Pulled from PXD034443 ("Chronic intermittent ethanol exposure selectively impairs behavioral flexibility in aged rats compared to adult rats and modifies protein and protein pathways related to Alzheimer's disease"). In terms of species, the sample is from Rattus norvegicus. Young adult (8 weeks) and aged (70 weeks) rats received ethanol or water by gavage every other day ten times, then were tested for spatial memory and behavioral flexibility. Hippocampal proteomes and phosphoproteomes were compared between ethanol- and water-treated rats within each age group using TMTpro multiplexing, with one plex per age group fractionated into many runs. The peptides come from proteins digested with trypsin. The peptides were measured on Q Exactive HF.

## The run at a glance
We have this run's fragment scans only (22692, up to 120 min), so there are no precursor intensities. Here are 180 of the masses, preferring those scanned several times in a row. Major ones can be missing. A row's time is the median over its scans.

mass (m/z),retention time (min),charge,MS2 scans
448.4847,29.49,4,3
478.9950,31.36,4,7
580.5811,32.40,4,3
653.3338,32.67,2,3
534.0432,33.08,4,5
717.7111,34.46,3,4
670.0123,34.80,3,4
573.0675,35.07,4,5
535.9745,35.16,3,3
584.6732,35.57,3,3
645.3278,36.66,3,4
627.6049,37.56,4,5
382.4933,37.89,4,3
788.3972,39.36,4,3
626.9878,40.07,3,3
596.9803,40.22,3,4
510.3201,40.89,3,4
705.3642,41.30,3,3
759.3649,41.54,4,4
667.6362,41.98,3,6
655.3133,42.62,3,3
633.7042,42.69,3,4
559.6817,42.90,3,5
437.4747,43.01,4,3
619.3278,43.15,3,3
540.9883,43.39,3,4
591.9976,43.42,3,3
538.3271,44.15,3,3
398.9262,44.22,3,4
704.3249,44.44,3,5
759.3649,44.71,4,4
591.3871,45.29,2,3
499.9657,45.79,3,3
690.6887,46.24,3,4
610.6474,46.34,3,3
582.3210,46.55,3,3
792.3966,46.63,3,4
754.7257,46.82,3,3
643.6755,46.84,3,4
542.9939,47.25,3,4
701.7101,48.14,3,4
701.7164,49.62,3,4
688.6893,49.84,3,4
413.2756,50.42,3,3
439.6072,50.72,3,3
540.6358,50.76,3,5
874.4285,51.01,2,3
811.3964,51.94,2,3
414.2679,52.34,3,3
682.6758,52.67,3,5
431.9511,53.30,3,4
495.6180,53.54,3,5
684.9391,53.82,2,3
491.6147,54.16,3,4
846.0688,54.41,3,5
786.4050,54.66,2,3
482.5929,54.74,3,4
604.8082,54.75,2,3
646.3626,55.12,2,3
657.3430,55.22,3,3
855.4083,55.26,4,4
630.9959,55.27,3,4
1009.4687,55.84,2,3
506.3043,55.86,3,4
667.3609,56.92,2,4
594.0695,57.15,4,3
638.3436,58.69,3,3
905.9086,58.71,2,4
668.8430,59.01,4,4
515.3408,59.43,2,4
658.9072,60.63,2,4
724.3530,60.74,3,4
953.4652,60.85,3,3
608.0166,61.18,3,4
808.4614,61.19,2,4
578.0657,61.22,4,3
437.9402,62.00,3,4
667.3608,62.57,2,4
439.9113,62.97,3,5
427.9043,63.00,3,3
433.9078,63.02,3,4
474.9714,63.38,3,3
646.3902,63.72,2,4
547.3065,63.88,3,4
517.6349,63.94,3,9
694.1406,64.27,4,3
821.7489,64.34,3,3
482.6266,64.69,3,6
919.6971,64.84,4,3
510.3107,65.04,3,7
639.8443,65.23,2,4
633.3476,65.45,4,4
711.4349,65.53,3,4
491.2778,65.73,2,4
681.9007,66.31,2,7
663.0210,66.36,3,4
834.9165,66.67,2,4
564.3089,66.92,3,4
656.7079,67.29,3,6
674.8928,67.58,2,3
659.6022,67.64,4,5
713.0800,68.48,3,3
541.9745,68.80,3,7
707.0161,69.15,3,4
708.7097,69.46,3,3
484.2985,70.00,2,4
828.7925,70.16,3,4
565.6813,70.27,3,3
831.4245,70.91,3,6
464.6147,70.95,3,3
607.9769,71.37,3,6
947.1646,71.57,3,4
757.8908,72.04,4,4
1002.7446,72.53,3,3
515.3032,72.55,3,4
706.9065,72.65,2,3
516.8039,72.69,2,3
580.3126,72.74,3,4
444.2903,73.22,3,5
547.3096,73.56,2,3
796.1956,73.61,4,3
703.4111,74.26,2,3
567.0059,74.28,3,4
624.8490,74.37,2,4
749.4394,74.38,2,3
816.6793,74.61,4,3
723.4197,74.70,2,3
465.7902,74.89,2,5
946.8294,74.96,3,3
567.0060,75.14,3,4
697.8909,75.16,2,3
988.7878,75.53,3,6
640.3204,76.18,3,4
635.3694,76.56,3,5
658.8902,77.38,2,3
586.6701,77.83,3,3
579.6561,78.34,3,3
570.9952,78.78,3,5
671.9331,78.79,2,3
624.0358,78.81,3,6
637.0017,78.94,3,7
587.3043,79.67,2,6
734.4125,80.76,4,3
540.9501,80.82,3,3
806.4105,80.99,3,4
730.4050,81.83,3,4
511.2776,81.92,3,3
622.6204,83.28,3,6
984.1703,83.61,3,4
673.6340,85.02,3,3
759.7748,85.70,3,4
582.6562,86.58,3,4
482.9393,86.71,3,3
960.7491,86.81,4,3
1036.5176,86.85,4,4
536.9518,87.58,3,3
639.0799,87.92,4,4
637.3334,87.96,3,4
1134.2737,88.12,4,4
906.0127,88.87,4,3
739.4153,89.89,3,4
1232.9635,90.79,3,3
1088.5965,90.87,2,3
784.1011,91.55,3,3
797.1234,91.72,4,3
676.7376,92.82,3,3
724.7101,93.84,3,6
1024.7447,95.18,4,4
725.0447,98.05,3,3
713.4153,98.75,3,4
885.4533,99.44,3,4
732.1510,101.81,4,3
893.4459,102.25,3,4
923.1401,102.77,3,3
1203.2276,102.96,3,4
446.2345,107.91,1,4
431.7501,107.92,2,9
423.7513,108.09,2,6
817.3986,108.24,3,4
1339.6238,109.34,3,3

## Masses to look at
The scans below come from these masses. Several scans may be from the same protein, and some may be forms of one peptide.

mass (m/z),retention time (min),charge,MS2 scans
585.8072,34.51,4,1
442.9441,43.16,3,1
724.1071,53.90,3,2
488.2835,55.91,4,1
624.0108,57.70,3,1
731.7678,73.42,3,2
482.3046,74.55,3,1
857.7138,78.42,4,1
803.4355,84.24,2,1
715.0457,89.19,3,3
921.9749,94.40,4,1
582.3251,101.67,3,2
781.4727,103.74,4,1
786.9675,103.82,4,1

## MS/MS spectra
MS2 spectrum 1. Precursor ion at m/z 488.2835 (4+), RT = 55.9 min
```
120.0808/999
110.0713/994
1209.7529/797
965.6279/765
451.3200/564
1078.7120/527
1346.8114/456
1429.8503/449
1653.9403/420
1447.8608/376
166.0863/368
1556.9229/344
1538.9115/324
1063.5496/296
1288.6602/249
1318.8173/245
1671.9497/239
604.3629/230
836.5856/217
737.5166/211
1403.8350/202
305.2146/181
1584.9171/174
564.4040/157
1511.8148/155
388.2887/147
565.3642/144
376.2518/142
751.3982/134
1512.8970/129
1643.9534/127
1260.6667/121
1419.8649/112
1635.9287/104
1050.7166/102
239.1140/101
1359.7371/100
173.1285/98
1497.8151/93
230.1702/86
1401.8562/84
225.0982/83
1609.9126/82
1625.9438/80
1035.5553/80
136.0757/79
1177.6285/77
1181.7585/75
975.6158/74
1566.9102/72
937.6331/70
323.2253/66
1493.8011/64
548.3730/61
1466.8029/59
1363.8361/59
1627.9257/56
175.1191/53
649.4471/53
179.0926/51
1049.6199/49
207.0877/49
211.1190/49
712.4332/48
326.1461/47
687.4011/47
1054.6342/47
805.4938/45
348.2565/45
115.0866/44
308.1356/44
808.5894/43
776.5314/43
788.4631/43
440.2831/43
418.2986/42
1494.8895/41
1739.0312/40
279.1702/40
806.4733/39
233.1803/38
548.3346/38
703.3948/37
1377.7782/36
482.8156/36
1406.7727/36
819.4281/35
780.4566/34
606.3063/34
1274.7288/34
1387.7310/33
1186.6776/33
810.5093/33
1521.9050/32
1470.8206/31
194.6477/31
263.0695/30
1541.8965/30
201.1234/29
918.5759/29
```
Annotated peaks: 120.0808 is immonium F | 110.0713 is immonium H | 1209.7529 is b5 | 965.6279 is b3 | 1078.7120 is b4 | 1346.8114 is b6 | 1429.8503 is b7-H2O | 1653.9403 is b9-H2O | 1447.8608 is b7 | 166.0863 is y1 | 1556.9229 is a8 | 1318.8173 is a6 | 1671.9497 is b9 | 836.5856 is b2 | 737.5166 is b1 | 305.2146 is tag ion | 1584.9171 is b8 | 1643.9534 is a9 | 1419.8649 is a7 | 1050.7166 is a4 | 239.1140 is internal-HT | 173.1285 is internal-SL-CO | 225.0982 is internal-HS | 1181.7585 is a5 | 1566.9102 is b8-H2O | 937.6331 is a3 | 207.0877 is internal-HS-H2O | 211.1190 is internal-HT-CO | 326.1461 is internal-THS | 308.1356 is internal-THS-H2O | 808.5894 is a2 | 279.1702 is y2 | 201.1234 is internal-SL
First choice: (+304.21)-K(+304.21)VEIMHTHSLF (almost certain)
From: Neurobeachin (Nbea, A0A8I6AP41)

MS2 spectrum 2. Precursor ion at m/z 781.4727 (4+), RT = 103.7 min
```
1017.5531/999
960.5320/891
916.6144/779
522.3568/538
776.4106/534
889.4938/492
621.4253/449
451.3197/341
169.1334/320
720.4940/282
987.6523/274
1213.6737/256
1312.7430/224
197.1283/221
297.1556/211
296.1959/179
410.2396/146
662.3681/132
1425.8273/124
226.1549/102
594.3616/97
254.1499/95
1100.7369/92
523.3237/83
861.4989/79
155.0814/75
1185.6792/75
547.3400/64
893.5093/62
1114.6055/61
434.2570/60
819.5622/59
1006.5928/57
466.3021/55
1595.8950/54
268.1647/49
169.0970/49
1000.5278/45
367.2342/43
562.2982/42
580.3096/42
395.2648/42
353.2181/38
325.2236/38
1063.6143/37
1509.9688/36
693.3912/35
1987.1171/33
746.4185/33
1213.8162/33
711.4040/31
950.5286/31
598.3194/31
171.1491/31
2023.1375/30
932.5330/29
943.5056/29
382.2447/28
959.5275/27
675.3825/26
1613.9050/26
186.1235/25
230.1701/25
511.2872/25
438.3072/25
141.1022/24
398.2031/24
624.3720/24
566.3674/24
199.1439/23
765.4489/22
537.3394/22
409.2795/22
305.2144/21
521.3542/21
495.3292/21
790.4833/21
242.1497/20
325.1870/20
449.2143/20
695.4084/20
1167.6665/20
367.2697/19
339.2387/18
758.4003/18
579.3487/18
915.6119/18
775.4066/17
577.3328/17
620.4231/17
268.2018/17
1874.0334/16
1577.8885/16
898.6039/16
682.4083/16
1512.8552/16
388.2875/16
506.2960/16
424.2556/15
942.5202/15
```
Annotated peaks: 1017.5531 is b7 | 960.5320 is b6 | 916.6144 is y6 | 522.3568 is y2 | 776.4106 is b4 | 889.4938 is b5 | 621.4253 is y3 | 451.3197 is y1 | 169.1334 is internal-PV-CO | 720.4940 is y4 | 987.6523 is y7 | 1213.6737 is b9 | 1312.7430 is b10 | 197.1283 is internal-PV | 297.1556 is internal-PAQ | 296.1959 is internal-PVV | 410.2396 is internal-PAQL | 662.3681 is b3 | 1425.8273 is b11 | 594.3616 is internal-PAQLIA | 254.1499 is internal-GPV | 1100.7369 is y8 | 523.3237 is internal-PAQLI | 861.4989 is a5 | 155.0814 is internal-GP | 1185.6792 is a9 | 547.3400 is b2 | 1114.6055 is b8 | 434.2570 is b1 | 819.5622 is y5 | 466.3021 is internal-PVVVA | 1595.8950 is b13-H2O | 268.1647 is internal-APV | 169.0970 is internal-PA | 1000.5278 is b7-NH3 | 367.2342 is internal-APVV | 395.2648 is internal-LIAP | 353.2181 is internal-GPVV | 1509.9688 is y12 | 1213.8162 is y9 | 171.1491 is internal-VV-CO | 2023.1375 is b17 | 932.5330 is a6 | 943.5056 is b6-NH3 | 1613.9050 is b13 | 141.1022 is internal-PA-CO | 398.2031 is internal-TPAQ | 199.1439 is internal-VV | 409.2795 is internal-PVVL | 305.2144 is tag ion | 242.1497 is internal-QL | 325.1870 is internal-AGPV | 758.4003 is b4-H2O | 1512.8552 is b12 | 942.5202 is b6-H2O
First choice: (+304.21)-EIDNLAGPVVLSTPAQLIAPVVVAK(+304.21) (almost certain)
From: Neurobeachin (Nbea, A0A8I6AP41)

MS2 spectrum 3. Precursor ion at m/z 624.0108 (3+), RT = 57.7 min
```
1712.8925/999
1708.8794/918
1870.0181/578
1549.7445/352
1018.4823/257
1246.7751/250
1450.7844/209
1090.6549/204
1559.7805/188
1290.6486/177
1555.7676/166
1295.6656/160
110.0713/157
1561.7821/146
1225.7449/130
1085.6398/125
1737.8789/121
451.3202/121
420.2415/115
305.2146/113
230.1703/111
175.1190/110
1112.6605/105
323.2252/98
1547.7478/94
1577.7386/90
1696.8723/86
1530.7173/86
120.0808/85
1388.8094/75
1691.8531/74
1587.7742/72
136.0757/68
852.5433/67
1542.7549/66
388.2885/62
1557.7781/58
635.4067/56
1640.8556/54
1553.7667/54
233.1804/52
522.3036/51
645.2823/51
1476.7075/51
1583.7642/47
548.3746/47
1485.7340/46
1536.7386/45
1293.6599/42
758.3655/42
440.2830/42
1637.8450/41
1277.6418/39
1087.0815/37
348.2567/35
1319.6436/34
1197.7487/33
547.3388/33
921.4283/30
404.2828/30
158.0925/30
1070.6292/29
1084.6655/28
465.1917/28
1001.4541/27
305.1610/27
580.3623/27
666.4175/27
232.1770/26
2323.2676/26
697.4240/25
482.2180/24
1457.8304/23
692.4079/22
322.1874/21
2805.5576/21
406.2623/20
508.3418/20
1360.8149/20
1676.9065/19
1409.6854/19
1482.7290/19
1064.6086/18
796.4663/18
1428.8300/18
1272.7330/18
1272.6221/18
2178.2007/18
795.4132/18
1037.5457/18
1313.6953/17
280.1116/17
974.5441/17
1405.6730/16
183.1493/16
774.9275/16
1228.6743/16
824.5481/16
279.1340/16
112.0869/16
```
Annotated peaks: 1870.0181 is p | 1018.4823 is y7 | 1450.7844 is y8 | 1225.7449 is b5 | 420.2415 is b1 | 305.2146 is tag ion | 175.1190 is y1 | 1112.6605 is b4 | 120.0808 is immonium F | 1388.8094 is b6 | 136.0757 is immonium Y | 852.5433 is b2 | 645.2823 is y4 | 758.3655 is y5 | 1197.7487 is a5 | 921.4283 is y6 | 158.0925 is y1-NH3 | 1084.6655 is a4 | 465.1917 is y3-NH3 | 1001.4541 is y7-NH3 | 305.1610 is y2-NH3 | 482.2180 is y3 | 322.1874 is y2 | 1360.8149 is a6 | 774.9275 is b7 2+ | 824.5481 is a2 | 112.0869 is immonium R-NH3
First choice: (+304.21)-DK(+304.21)PYLYC(+57.02)FR (almost certain)
From: Neurobeachin (Nbea, A0A8I6AP41)

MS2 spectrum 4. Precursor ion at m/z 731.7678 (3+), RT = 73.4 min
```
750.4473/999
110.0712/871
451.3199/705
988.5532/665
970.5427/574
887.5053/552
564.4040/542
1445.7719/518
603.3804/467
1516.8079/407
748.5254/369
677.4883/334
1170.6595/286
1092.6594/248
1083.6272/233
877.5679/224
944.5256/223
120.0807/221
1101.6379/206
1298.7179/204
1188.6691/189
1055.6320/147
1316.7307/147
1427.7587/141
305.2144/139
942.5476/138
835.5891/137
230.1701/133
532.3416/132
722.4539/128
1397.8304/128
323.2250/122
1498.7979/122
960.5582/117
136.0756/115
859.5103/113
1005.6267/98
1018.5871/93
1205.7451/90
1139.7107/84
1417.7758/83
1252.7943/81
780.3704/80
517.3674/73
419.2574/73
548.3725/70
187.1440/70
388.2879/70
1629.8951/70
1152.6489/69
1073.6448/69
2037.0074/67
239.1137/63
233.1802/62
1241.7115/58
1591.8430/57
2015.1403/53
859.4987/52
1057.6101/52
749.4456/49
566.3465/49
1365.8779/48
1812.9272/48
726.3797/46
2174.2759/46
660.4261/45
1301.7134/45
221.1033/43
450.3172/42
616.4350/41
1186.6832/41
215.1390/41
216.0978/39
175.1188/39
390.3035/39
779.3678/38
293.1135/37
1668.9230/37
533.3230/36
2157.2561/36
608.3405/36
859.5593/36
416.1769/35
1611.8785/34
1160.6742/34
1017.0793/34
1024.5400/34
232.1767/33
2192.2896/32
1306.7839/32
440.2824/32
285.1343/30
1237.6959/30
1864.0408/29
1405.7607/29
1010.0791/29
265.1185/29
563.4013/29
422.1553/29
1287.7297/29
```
Annotated peaks: 750.4473 is b4 | 110.0712 is immonium H | 451.3199 is y1 | 988.5532 is b6 | 970.5427 is b6-H2O | 887.5053 is b5 | 564.4040 is y2 | 1445.7719 is b10 | 603.3804 is b3 | 1516.8079 is b11 | 748.5254 is y4 | 677.4883 is y3 | 1170.6595 is b8-H2O | 1092.6594 is y7 | 1083.6272 is b7-H2O | 877.5679 is y5 | 120.0807 is immonium F | 1101.6379 is b7 | 1298.7179 is b9-H2O | 1188.6691 is b8 | 1316.7307 is b9 | 1427.7587 is b10-H2O | 305.2144 is tag ion | 532.3416 is b2 | 722.4539 is a4 | 1498.7979 is b11-H2O | 960.5582 is a6 | 859.5103 is a5 | 1005.6267 is y6 | 1205.7451 is y8 | 1417.7758 is a10 | 419.2574 is b1 | 187.1440 is internal-TL-CO | 1629.8951 is b12 | 1073.6448 is a7 | 239.1137 is internal-HT | 221.1033 is internal-HT-H2O | 215.1390 is internal-TL | 216.0978 is internal-SQ | 859.5593 is y5-H2O | 416.1769 is internal-SQEA | 1611.8785 is b12-H2O | 1160.6742 is a8 | 1306.7839 is y9 | 285.1343 is internal-FH
First choice: (+304.21)-NLAFHTLSQEALLK(+304.21) (almost certain)
From: RCG57700, isoform CRA_a (Armh3, A6JHK3)

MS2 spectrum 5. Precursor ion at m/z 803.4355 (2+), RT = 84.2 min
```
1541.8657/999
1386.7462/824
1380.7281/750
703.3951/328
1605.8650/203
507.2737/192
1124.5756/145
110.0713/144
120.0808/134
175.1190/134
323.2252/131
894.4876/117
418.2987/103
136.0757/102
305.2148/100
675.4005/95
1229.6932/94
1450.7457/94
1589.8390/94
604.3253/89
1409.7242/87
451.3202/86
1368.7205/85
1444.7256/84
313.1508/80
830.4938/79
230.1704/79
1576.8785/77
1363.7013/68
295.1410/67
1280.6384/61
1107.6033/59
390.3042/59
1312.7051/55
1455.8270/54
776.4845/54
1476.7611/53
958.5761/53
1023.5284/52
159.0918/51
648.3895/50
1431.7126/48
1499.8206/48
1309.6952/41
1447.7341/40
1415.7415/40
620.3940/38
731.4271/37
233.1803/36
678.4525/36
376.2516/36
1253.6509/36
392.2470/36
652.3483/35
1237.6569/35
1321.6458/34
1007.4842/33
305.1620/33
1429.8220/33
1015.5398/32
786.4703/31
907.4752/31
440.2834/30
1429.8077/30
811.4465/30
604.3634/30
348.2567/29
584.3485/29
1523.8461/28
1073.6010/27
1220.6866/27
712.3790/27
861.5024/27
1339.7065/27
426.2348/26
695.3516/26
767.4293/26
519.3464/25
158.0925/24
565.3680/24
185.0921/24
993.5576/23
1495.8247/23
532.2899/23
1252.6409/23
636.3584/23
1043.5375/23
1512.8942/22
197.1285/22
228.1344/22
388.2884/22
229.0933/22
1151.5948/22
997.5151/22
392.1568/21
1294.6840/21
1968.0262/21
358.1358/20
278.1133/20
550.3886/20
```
Annotated peaks: 1605.8650 is p | 1124.5756 is y9-CH4SO | 120.0808 is immonium F | 175.1190 is y1 | 894.4876 is b5 | 418.2987 is b1 | 136.0757 is immonium Y | 305.2148 is tag ion | 830.4938 is b5-CH4SO | 1107.6033 is b7-CH4SO | 390.3042 is a1 | 1023.5284 is y8-CH4SO | 648.3895 is b3 | 620.3940 is a3 | 731.4271 is b4-CH4SO | 305.1620 is y2-NH3 | 811.4465 is y6 | 1220.6866 is b8-CH4SO | 712.3790 is y5 | 695.3516 is y5-NH3 | 519.3464 is b2 | 158.0925 is y1-NH3 | 993.5576 is b6-CH4SO | 532.2899 is y4-NH3
First choice: (+304.21)-ITEM(+15.99)VYNIFR (highly likely)
From: Neurobeachin (Nbea, A0A8I6AP41)

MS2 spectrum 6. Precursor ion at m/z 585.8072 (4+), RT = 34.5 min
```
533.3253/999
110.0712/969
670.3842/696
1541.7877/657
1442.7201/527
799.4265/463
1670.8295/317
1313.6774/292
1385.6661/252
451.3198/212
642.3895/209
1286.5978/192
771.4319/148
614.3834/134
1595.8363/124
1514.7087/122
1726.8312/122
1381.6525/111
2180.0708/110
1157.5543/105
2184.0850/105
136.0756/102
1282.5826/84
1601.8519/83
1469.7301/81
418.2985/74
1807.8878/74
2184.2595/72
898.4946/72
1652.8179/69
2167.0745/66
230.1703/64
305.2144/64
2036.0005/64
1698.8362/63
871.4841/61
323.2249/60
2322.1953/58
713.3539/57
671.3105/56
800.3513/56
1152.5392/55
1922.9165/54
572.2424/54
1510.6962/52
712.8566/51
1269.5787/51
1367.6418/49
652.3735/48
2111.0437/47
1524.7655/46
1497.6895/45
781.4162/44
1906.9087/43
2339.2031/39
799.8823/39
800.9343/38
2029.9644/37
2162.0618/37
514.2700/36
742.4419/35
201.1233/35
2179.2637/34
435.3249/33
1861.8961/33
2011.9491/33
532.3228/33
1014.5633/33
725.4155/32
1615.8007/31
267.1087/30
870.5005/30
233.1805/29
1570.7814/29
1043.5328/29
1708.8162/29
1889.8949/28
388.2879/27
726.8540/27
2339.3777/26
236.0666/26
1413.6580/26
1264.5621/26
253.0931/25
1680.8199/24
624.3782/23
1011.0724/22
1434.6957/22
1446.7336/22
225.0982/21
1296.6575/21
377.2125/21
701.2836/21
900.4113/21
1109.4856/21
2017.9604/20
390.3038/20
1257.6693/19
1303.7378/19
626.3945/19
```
Annotated peaks: 533.3253 is b2 | 110.0712 is immonium H | 670.3842 is b3 | 1541.7877 is y11 | 1442.7201 is y10 | 799.4265 is b4 | 1670.8295 is y12 | 1313.6774 is y9 | 451.3198 is y1 | 642.3895 is a3 | 771.4319 is a4 | 614.3834 is y2 | 1726.8312 is b13 | 136.0756 is immonium Y | 1469.7301 is b11 | 418.2985 is b1 | 1807.8878 is y13 | 898.4946 is b5 | 1652.8179 is y12-H2O | 305.2144 is tag ion | 1698.8362 is a13 | 871.4841 is y4 | 713.3539 is y10-NH3 2+ | 1922.9165 is y14 | 712.8566 is y10-H2O 2+ | 652.3735 is b3-H2O | 1524.7655 is y11-NH3 | 781.4162 is b4-H2O | 799.8823 is b12 2+ | 514.2700 is b6 2+ | 742.4419 is y3 | 1861.8961 is a14 | 725.4155 is y3-NH3 | 267.1087 is internal-HE | 870.5005 is a5 | 1043.5328 is y6 | 1708.8162 is b13-H2O | 1889.8949 is b14 | 726.8540 is b11-NH3 2+ | 253.0931 is internal-DH | 225.0982 is internal-DH-CO | 1296.6575 is y9-NH3 | 390.3038 is a1
First choice: (+304.21)-LDHEVEGGRGDEQYK(+304.21) (almost certain)
From: Dedicator of cyto-kinesis 1 (Dock1, A0ABK0LYE1)

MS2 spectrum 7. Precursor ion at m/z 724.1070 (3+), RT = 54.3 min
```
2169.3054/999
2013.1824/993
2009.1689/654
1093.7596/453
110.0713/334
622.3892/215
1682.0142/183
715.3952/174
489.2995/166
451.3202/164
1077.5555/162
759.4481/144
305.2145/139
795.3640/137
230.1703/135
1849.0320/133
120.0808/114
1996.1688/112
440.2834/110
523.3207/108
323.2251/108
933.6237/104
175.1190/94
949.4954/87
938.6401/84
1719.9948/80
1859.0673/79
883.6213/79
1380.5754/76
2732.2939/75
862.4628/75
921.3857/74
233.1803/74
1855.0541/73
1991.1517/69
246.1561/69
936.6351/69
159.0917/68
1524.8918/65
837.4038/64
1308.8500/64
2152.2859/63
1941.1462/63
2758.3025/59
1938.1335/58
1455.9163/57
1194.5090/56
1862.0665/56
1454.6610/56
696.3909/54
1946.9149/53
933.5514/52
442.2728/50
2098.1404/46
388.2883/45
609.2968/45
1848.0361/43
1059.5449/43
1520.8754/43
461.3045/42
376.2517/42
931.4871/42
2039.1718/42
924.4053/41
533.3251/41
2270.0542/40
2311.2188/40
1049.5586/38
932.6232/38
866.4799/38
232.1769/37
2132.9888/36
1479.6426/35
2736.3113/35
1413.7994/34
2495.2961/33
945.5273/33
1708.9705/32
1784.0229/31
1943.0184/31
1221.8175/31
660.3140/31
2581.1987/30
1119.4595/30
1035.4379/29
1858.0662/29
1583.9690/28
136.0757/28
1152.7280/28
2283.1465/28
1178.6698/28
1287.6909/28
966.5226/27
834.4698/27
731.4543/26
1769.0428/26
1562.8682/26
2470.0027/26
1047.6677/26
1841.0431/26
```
Annotated peaks: 1093.7596 is y4 | 1682.0142 is y9 | 715.3952 is b4 | 489.2995 is b2 | 451.3202 is y1 | 1077.5555 is b7 | 305.2145 is tag ion | 120.0808 is immonium F | 949.4954 is b6 | 1719.9948 is b10 | 883.6213 is y2 | 862.4628 is b5 | 1308.8500 is y6 | 1455.9163 is y7 | 1059.5449 is b7-H2O | 461.3045 is a2 | 931.4871 is b6-H2O | 1049.5586 is a7 | 1221.8175 is y5 | 1287.6909 is b9 | 834.4698 is a5 | 1769.0428 is y10
First choice: (+304.21)-PSPEFSQPLK(+304.21)K(+304.21) (almost certain)
From: Thioredoxin-related transmembrane protein 1 (Tmx1, A0A8I6A1Z5)

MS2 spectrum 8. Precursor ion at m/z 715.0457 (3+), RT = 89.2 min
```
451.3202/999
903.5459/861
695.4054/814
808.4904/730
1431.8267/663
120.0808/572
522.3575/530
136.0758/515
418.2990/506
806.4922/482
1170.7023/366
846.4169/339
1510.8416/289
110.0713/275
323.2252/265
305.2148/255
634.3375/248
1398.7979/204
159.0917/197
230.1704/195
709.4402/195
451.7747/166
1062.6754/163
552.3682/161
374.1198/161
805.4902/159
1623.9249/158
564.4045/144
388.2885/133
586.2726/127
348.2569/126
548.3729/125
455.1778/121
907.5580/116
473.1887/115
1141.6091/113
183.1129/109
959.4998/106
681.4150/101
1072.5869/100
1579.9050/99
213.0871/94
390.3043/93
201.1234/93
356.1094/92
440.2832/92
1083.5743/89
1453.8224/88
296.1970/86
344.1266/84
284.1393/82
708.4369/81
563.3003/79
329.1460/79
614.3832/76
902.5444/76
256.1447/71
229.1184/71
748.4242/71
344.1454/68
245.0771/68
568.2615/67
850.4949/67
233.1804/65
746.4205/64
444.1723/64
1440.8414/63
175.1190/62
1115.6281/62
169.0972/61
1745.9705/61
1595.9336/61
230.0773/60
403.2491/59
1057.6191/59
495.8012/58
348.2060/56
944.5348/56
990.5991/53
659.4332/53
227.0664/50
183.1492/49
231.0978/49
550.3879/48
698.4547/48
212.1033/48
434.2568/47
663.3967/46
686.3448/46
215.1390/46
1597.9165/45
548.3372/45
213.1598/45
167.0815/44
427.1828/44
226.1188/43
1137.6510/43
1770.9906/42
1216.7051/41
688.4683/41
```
Annotated peaks: 451.3202 is y1 | 522.3575 is y2 | 305.2148 is tag ion | 159.0917 is immonium W | 451.7747 is y5 2+ | 374.1198 is b3 | 805.4902 is y4 | 586.2726 is b5 | 455.1778 is b4-H2O | 473.1887 is b4 | 356.1094 is b3-H2O | 708.4369 is y3 | 902.5444 is y5 | 245.0771 is b2 | 568.2615 is b5-H2O | 403.2491 is y4 2+ | 227.0664 is b2-H2O
First choice: EDEVLVNDVDLPPWAK(+304.21) (almost certain)
From: Neurobeachin (Nbea, A0A8I6AP41)

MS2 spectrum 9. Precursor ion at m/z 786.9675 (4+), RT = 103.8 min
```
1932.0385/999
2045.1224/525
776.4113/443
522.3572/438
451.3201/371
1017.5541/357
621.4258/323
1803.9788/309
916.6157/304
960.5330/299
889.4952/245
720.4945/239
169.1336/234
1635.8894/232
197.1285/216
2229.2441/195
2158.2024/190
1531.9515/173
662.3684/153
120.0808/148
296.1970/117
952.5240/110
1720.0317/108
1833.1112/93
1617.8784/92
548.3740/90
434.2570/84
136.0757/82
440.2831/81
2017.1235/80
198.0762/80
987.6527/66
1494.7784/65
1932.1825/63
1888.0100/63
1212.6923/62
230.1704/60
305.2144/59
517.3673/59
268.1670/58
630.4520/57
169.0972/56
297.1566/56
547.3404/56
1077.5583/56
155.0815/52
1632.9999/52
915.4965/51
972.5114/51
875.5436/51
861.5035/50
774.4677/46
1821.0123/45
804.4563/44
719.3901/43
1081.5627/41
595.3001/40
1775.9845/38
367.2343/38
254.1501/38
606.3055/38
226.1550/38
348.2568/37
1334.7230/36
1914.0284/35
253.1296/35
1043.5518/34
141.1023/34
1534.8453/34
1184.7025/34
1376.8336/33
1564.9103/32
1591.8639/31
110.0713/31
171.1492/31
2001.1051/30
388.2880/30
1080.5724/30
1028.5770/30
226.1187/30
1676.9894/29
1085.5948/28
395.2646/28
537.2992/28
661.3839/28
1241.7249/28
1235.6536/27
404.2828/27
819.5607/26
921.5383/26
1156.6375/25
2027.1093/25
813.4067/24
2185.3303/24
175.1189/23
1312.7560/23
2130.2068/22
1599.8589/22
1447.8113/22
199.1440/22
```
Annotated peaks: no assignments
First choice: unassigned

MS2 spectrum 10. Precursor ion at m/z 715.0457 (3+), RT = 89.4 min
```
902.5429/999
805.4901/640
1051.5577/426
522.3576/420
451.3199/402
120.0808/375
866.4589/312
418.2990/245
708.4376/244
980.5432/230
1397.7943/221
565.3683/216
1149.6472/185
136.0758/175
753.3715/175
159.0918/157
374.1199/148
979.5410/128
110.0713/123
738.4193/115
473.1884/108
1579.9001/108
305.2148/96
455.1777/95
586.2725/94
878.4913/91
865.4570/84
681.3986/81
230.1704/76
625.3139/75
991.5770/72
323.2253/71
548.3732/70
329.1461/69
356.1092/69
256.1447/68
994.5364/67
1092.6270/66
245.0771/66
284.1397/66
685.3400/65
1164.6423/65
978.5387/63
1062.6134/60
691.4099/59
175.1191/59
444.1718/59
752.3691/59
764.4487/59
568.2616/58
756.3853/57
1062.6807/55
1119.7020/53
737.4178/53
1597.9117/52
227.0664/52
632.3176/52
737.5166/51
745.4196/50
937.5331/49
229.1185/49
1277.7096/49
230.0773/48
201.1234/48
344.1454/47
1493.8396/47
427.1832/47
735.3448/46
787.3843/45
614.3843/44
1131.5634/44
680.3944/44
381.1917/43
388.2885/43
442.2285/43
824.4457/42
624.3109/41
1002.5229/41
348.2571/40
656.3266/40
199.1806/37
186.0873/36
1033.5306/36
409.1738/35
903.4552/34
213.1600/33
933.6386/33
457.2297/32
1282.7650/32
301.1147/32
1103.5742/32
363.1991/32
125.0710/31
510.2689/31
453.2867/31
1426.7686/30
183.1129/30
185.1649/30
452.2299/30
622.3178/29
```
The same precursor as scan 8 and at about the same time. The peaks in common include that scan's b3, b4, b5, y1, y2, y3, y4 and y5.
Annotated peaks: 902.5429 is y5 | 805.4901 is y4 | 522.3576 is y2 | 451.3199 is y1 | 708.4376 is y3 | 159.0918 is immonium W | 374.1199 is b3 | 473.1884 is b4 | 305.2148 is tag ion | 455.1777 is b4-H2O | 586.2725 is b5 | 329.1461 is internal-VND | 356.1092 is b3-H2O | 245.0771 is b2 | 685.3400 is b6 | 691.4099 is y3-NH3 | 444.1718 is internal-NDVD | 568.2616 is b5-H2O | 227.0664 is b2-H2O | 344.1454 is internal-DEV | 381.1917 is internal-PPW | 442.2285 is internal-LVND | 457.2297 is internal-DEVL | 452.2299 is internal-PPWA
First choice: EDEVLVNDVDLPPWAK(+304.21) (almost certain)
From: Neurobeachin (Nbea, A0A8I6AP41)

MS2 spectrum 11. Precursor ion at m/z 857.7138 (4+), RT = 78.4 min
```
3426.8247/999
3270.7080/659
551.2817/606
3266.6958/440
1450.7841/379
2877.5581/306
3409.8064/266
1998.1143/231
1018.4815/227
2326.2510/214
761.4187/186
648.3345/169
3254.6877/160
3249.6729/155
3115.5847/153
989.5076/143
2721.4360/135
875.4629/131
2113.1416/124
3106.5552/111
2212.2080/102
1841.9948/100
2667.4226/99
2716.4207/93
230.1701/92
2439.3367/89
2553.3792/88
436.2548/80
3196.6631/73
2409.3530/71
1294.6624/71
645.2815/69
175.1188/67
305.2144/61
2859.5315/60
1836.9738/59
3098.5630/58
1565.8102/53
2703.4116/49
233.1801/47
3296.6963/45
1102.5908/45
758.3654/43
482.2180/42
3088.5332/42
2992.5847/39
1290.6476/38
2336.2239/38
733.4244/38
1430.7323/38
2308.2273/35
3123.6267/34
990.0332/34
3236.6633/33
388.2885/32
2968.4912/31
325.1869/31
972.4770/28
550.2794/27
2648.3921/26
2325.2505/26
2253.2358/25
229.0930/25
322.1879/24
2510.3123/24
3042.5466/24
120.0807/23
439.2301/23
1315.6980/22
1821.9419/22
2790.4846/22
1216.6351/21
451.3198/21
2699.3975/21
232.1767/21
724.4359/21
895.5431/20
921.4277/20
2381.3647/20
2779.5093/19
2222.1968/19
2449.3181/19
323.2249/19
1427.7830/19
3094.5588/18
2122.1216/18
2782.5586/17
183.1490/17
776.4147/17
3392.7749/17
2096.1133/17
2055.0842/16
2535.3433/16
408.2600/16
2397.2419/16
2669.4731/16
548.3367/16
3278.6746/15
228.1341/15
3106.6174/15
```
Compared with scan 3, the neutral mass is about 1557.82 Da heavier. The peaks in common include that scan's y1, y2, y3, y4, y5, y6, y7 and y8.
Annotated peaks: 551.2817 is b2 | 1450.7841 is y8 | 2877.5581 is y18 | 1998.1143 is y10 | 1018.4815 is y7 | 2326.2510 is y13 | 761.4187 is b4 | 648.3345 is b3 | 989.5076 is b6 | 875.4629 is b5 | 2113.1416 is y11 | 2212.2080 is y12 | 2667.4226 is y16 | 2439.3367 is y14 | 2553.3792 is y15 | 436.2548 is b1 | 645.2815 is y4 | 175.1188 is y1 | 305.2144 is tag ion | 2859.5315 is y18-H2O | 1565.8102 is y9 | 1102.5908 is b7 | 758.3654 is y5 | 482.2180 is y3 | 2992.5847 is y19 | 733.4244 is a4 | 1430.7323 is b10 | 2308.2273 is y13-H2O | 325.1869 is internal-PLN | 972.4770 is b6-NH3 | 229.0930 is internal-NN | 322.1879 is y2 | 120.0807 is immonium F | 439.2301 is internal-PLNN | 1315.6980 is b9 | 1216.6351 is b8 | 921.4277 is y6 | 2096.1133 is y11-NH3 | 408.2600 is a1 | 548.3367 is internal-DK(+304.21) | 228.1341 is internal-LN
First choice: (+304.21)-MDPLNNINVDK(+304.21)DK(+304.21)PYLYC(+57.02)FR (almost certain)
From: Neurobeachin (Nbea, A0A8I6AP41)

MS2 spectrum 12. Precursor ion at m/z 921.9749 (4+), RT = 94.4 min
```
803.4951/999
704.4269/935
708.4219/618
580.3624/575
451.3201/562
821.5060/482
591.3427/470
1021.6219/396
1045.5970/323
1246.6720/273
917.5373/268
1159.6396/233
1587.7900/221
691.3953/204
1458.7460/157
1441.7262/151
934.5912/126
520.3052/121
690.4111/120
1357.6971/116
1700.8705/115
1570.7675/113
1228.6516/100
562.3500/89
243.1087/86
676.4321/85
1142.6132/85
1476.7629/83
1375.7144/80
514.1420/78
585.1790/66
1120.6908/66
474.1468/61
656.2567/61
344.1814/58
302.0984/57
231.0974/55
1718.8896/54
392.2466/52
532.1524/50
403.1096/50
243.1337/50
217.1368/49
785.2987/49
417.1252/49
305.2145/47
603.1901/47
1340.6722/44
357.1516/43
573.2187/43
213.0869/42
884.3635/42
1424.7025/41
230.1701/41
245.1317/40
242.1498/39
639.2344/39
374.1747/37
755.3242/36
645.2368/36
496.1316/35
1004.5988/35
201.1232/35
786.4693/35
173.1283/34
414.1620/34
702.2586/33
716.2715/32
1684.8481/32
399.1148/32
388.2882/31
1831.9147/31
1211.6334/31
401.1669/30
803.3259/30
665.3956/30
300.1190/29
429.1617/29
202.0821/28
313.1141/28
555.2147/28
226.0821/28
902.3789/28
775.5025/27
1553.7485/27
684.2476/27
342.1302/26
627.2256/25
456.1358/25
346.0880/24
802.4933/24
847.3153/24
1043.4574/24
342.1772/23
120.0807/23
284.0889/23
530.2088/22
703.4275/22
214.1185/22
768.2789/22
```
Annotated peaks: 803.4951 is b5 | 704.4269 is b4 | 708.4219 is y3 | 580.3624 is y2 | 451.3201 is y1 | 821.5060 is y4 | 591.3427 is b3 | 1021.6219 is y6 | 1045.5970 is b7 | 1246.6720 is b9 | 917.5373 is b6 | 1159.6396 is b8 | 1587.7900 is b12-H2O | 691.3953 is y3-NH3 | 1458.7460 is b11-H2O | 934.5912 is y5 | 520.3052 is b2 | 690.4111 is y3-H2O | 1357.6971 is b10-H2O | 1700.8705 is b13-H2O | 1228.6516 is b9-H2O | 562.3500 is y2-H2O | 243.1087 is internal-NQ | 676.4321 is a4 | 1142.6132 is b8-NH3 | 1476.7629 is b11 | 1375.7144 is b10 | 1120.6908 is y7 | 344.1814 is internal-TEL | 302.0984 is internal-EGD | 231.0974 is internal-ET | 1718.8896 is b13 | 392.2466 is b1 | 403.1096 is internal-GDDD | 243.1337 is internal-EL | 217.1368 is internal-LM-CO | 417.1252 is internal-EGDD | 305.2145 is tag ion | 357.1516 is internal-NQN | 213.0869 is internal-ET-H2O | 245.1317 is internal-LM | 242.1498 is internal-LQ | 374.1747 is internal-ELM | 1004.5988 is y6-NH3 | 201.1232 is internal-SL | 786.4693 is b5-NH3 | 173.1283 is internal-SL-CO | 1831.9147 is b14-H2O | 401.1669 is internal-DDAV | 202.0821 is internal-NS | 775.5025 is a5 | 346.0880 is internal-DDD | 342.1772 is internal-VNQ | 284.0889 is internal-EGD-H2O | 214.1185 is internal-VN
First choice: (+304.21)-SQAIVNQNSETELMLEGDDDAVSLLQEK(+304.21) (almost certain)
From: Neurobeachin (Nbea, A0A8I6AP41)

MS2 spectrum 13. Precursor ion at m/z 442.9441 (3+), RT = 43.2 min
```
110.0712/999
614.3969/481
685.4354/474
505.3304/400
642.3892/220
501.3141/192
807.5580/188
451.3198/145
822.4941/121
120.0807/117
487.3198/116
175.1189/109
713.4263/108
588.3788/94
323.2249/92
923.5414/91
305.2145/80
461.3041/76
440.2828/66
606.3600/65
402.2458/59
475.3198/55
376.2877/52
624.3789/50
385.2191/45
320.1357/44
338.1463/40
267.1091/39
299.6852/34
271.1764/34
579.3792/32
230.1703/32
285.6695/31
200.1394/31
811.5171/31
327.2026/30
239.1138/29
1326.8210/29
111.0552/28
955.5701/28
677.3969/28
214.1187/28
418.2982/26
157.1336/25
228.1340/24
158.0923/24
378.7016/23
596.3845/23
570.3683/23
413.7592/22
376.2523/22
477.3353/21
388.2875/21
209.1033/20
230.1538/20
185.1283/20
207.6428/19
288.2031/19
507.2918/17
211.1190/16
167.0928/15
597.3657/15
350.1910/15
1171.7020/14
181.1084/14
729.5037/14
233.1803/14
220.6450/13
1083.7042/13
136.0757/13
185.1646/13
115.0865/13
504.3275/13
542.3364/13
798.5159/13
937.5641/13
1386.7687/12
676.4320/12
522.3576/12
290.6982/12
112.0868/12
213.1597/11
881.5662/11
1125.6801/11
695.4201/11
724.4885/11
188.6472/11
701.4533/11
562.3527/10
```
Annotated peaks: 110.0712 is immonium H | 614.3969 is y5 | 685.4354 is y6 | 505.3304 is b2 | 642.3892 is b3 | 501.3141 is y4 | 822.4941 is y7 | 487.3198 is b2-H2O | 175.1189 is y1 | 713.4263 is b4 | 923.5414 is y8 | 305.2145 is tag ion | 402.2458 is y3 | 376.2877 is a1 | 624.3789 is b3-H2O | 385.2191 is y3-NH3 | 271.1764 is y2-NH3 | 200.1394 is internal-NI-CO | 327.2026 is internal-LVN | 239.1138 is internal-TH | 1326.8210 is p | 214.1187 is internal-VN | 157.1336 is internal-AL-CO | 228.1340 is internal-NI | 158.0923 is y1-NH3 | 413.7592 is b5 2+ | 477.3353 is a2 | 209.1033 is internal-HA | 185.1283 is internal-AL | 288.2031 is y2 | 211.1190 is internal-TH-CO | 597.3657 is y5-NH3 | 181.1084 is internal-HA-CO | 185.1646 is internal-LV-CO | 112.0868 is immonium R-NH3 | 213.1597 is internal-LV | 695.4201 is b4-H2O
First choice: (+304.21)-VTHALVNIR (almost certain)
From: RCG57700, isoform CRA_a (Armh3, A6JHK3)

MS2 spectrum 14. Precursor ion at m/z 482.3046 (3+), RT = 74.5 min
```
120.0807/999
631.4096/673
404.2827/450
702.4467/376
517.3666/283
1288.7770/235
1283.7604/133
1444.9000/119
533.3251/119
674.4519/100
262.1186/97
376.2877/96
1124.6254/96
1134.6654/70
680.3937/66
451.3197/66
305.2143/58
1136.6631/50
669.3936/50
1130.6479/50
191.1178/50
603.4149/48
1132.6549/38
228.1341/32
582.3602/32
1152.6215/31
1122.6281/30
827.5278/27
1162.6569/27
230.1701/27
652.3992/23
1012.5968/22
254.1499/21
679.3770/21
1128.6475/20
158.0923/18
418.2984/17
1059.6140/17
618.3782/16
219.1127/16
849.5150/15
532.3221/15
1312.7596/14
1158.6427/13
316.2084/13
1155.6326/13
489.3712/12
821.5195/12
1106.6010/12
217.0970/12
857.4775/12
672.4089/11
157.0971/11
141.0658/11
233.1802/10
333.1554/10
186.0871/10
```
Annotated peaks: no assignments
First choice: no peptide assigned

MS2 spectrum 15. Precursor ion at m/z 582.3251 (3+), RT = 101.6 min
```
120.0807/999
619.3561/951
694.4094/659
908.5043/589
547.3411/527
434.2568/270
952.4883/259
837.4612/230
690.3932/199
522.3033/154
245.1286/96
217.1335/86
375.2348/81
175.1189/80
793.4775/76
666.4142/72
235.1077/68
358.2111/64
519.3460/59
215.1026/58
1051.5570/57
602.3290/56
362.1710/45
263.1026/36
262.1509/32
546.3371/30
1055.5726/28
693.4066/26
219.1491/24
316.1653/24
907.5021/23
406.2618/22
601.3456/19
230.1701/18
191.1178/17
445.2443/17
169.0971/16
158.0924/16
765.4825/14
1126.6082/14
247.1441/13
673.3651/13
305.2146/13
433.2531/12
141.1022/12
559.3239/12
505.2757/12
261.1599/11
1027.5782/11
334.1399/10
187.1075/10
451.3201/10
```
Annotated peaks: 120.0807 is immonium F | 619.3561 is y5 | 694.4094 is b3 | 908.5043 is b5 | 547.3411 is b2 | 434.2568 is b1 | 952.4883 is y8 | 837.4612 is y7 | 690.3932 is y6 | 522.3033 is y4 | 245.1286 is internal-PF | 217.1335 is internal-PF-CO | 375.2348 is y3 | 175.1189 is y1 | 793.4775 is b4 | 666.4142 is a3 | 235.1077 is internal-DF-CO | 358.2111 is y3-NH3 | 519.3460 is a2 | 215.1026 is internal-VD | 1051.5570 is y9 | 602.3290 is y5-NH3 | 362.1710 is internal-FVD | 263.1026 is internal-DF | 262.1509 is y2 | 1055.5726 is b6 | 219.1491 is internal-FV-CO | 316.1653 is internal-FAP | 406.2618 is a1 | 601.3456 is y5-H2O | 445.2443 is internal-PFLS | 169.0971 is internal-AP | 158.0924 is y1-NH3 | 765.4825 is a4 | 1126.6082 is b7 | 247.1441 is internal-FV | 673.3651 is y6-NH3 | 305.2146 is tag ion | 141.1022 is internal-AP-CO | 505.2757 is y4-NH3 | 261.1599 is internal-IF | 1027.5782 is a6 | 334.1399 is internal-DFA | 187.1075 is internal-VD-CO
First choice: (+304.21)-EIFVDFAPFLSR (almost certain)
From: Neurobeachin (Nbea, A0A8I6AP41)

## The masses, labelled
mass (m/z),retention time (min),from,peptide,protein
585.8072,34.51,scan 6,(+304.21)-LDHEVEGGRGDEQYK(+304.21),Dock1
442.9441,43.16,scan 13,(+304.21)-VTHALVNIR,Armh3
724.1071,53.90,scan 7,(+304.21)-PSPEFSQPLK(+304.21)K(+304.21),Tmx1
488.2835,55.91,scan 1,(+304.21)-K(+304.21)VEIMHTHSLF,Nbea
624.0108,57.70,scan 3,(+304.21)-DK(+304.21)PYLYC(+57.02)FR,Nbea
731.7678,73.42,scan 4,(+304.21)-NLAFHTLSQEALLK(+304.21),Armh3
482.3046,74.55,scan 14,unknown,-
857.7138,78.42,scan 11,(+304.21)-MDPLNNINVDK(+304.21)DK(+304.21)PYLYC(+57.02)FR,Nbea
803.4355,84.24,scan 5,(+304.21)-ITEM(+15.99)VYNIFR,Nbea
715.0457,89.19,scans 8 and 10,EDEVLVNDVDLPPWAK(+304.21),Nbea
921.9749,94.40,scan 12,(+304.21)-SQAIVNQNSETELMLEGDDDAVSLLQEK(+304.21),Nbea
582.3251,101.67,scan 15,(+304.21)-EIFVDFAPFLSR,Nbea
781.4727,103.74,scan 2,(+304.21)-EIDNLAGPVVLSTPAQLIAPVVVAK(+304.21),Nbea
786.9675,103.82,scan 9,unknown,-

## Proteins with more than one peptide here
- Scans 1, 2, 3, 5, 8, 10, 11, 12 and 15: 8 peptides of Neurobeachin (Nbea, A0A8I6AP41). These scans cover residues 257-276, 773-783, 904-913, 1890-1901, 2105-2157 and 2446-2461 of its 2956 residues.
- Scans 4 and 13: 2 peptides of RCG57700, isoform CRA_a (Armh3, A6JHK3). These scans cover residues 586-594 and 670-683 of its 689 residues.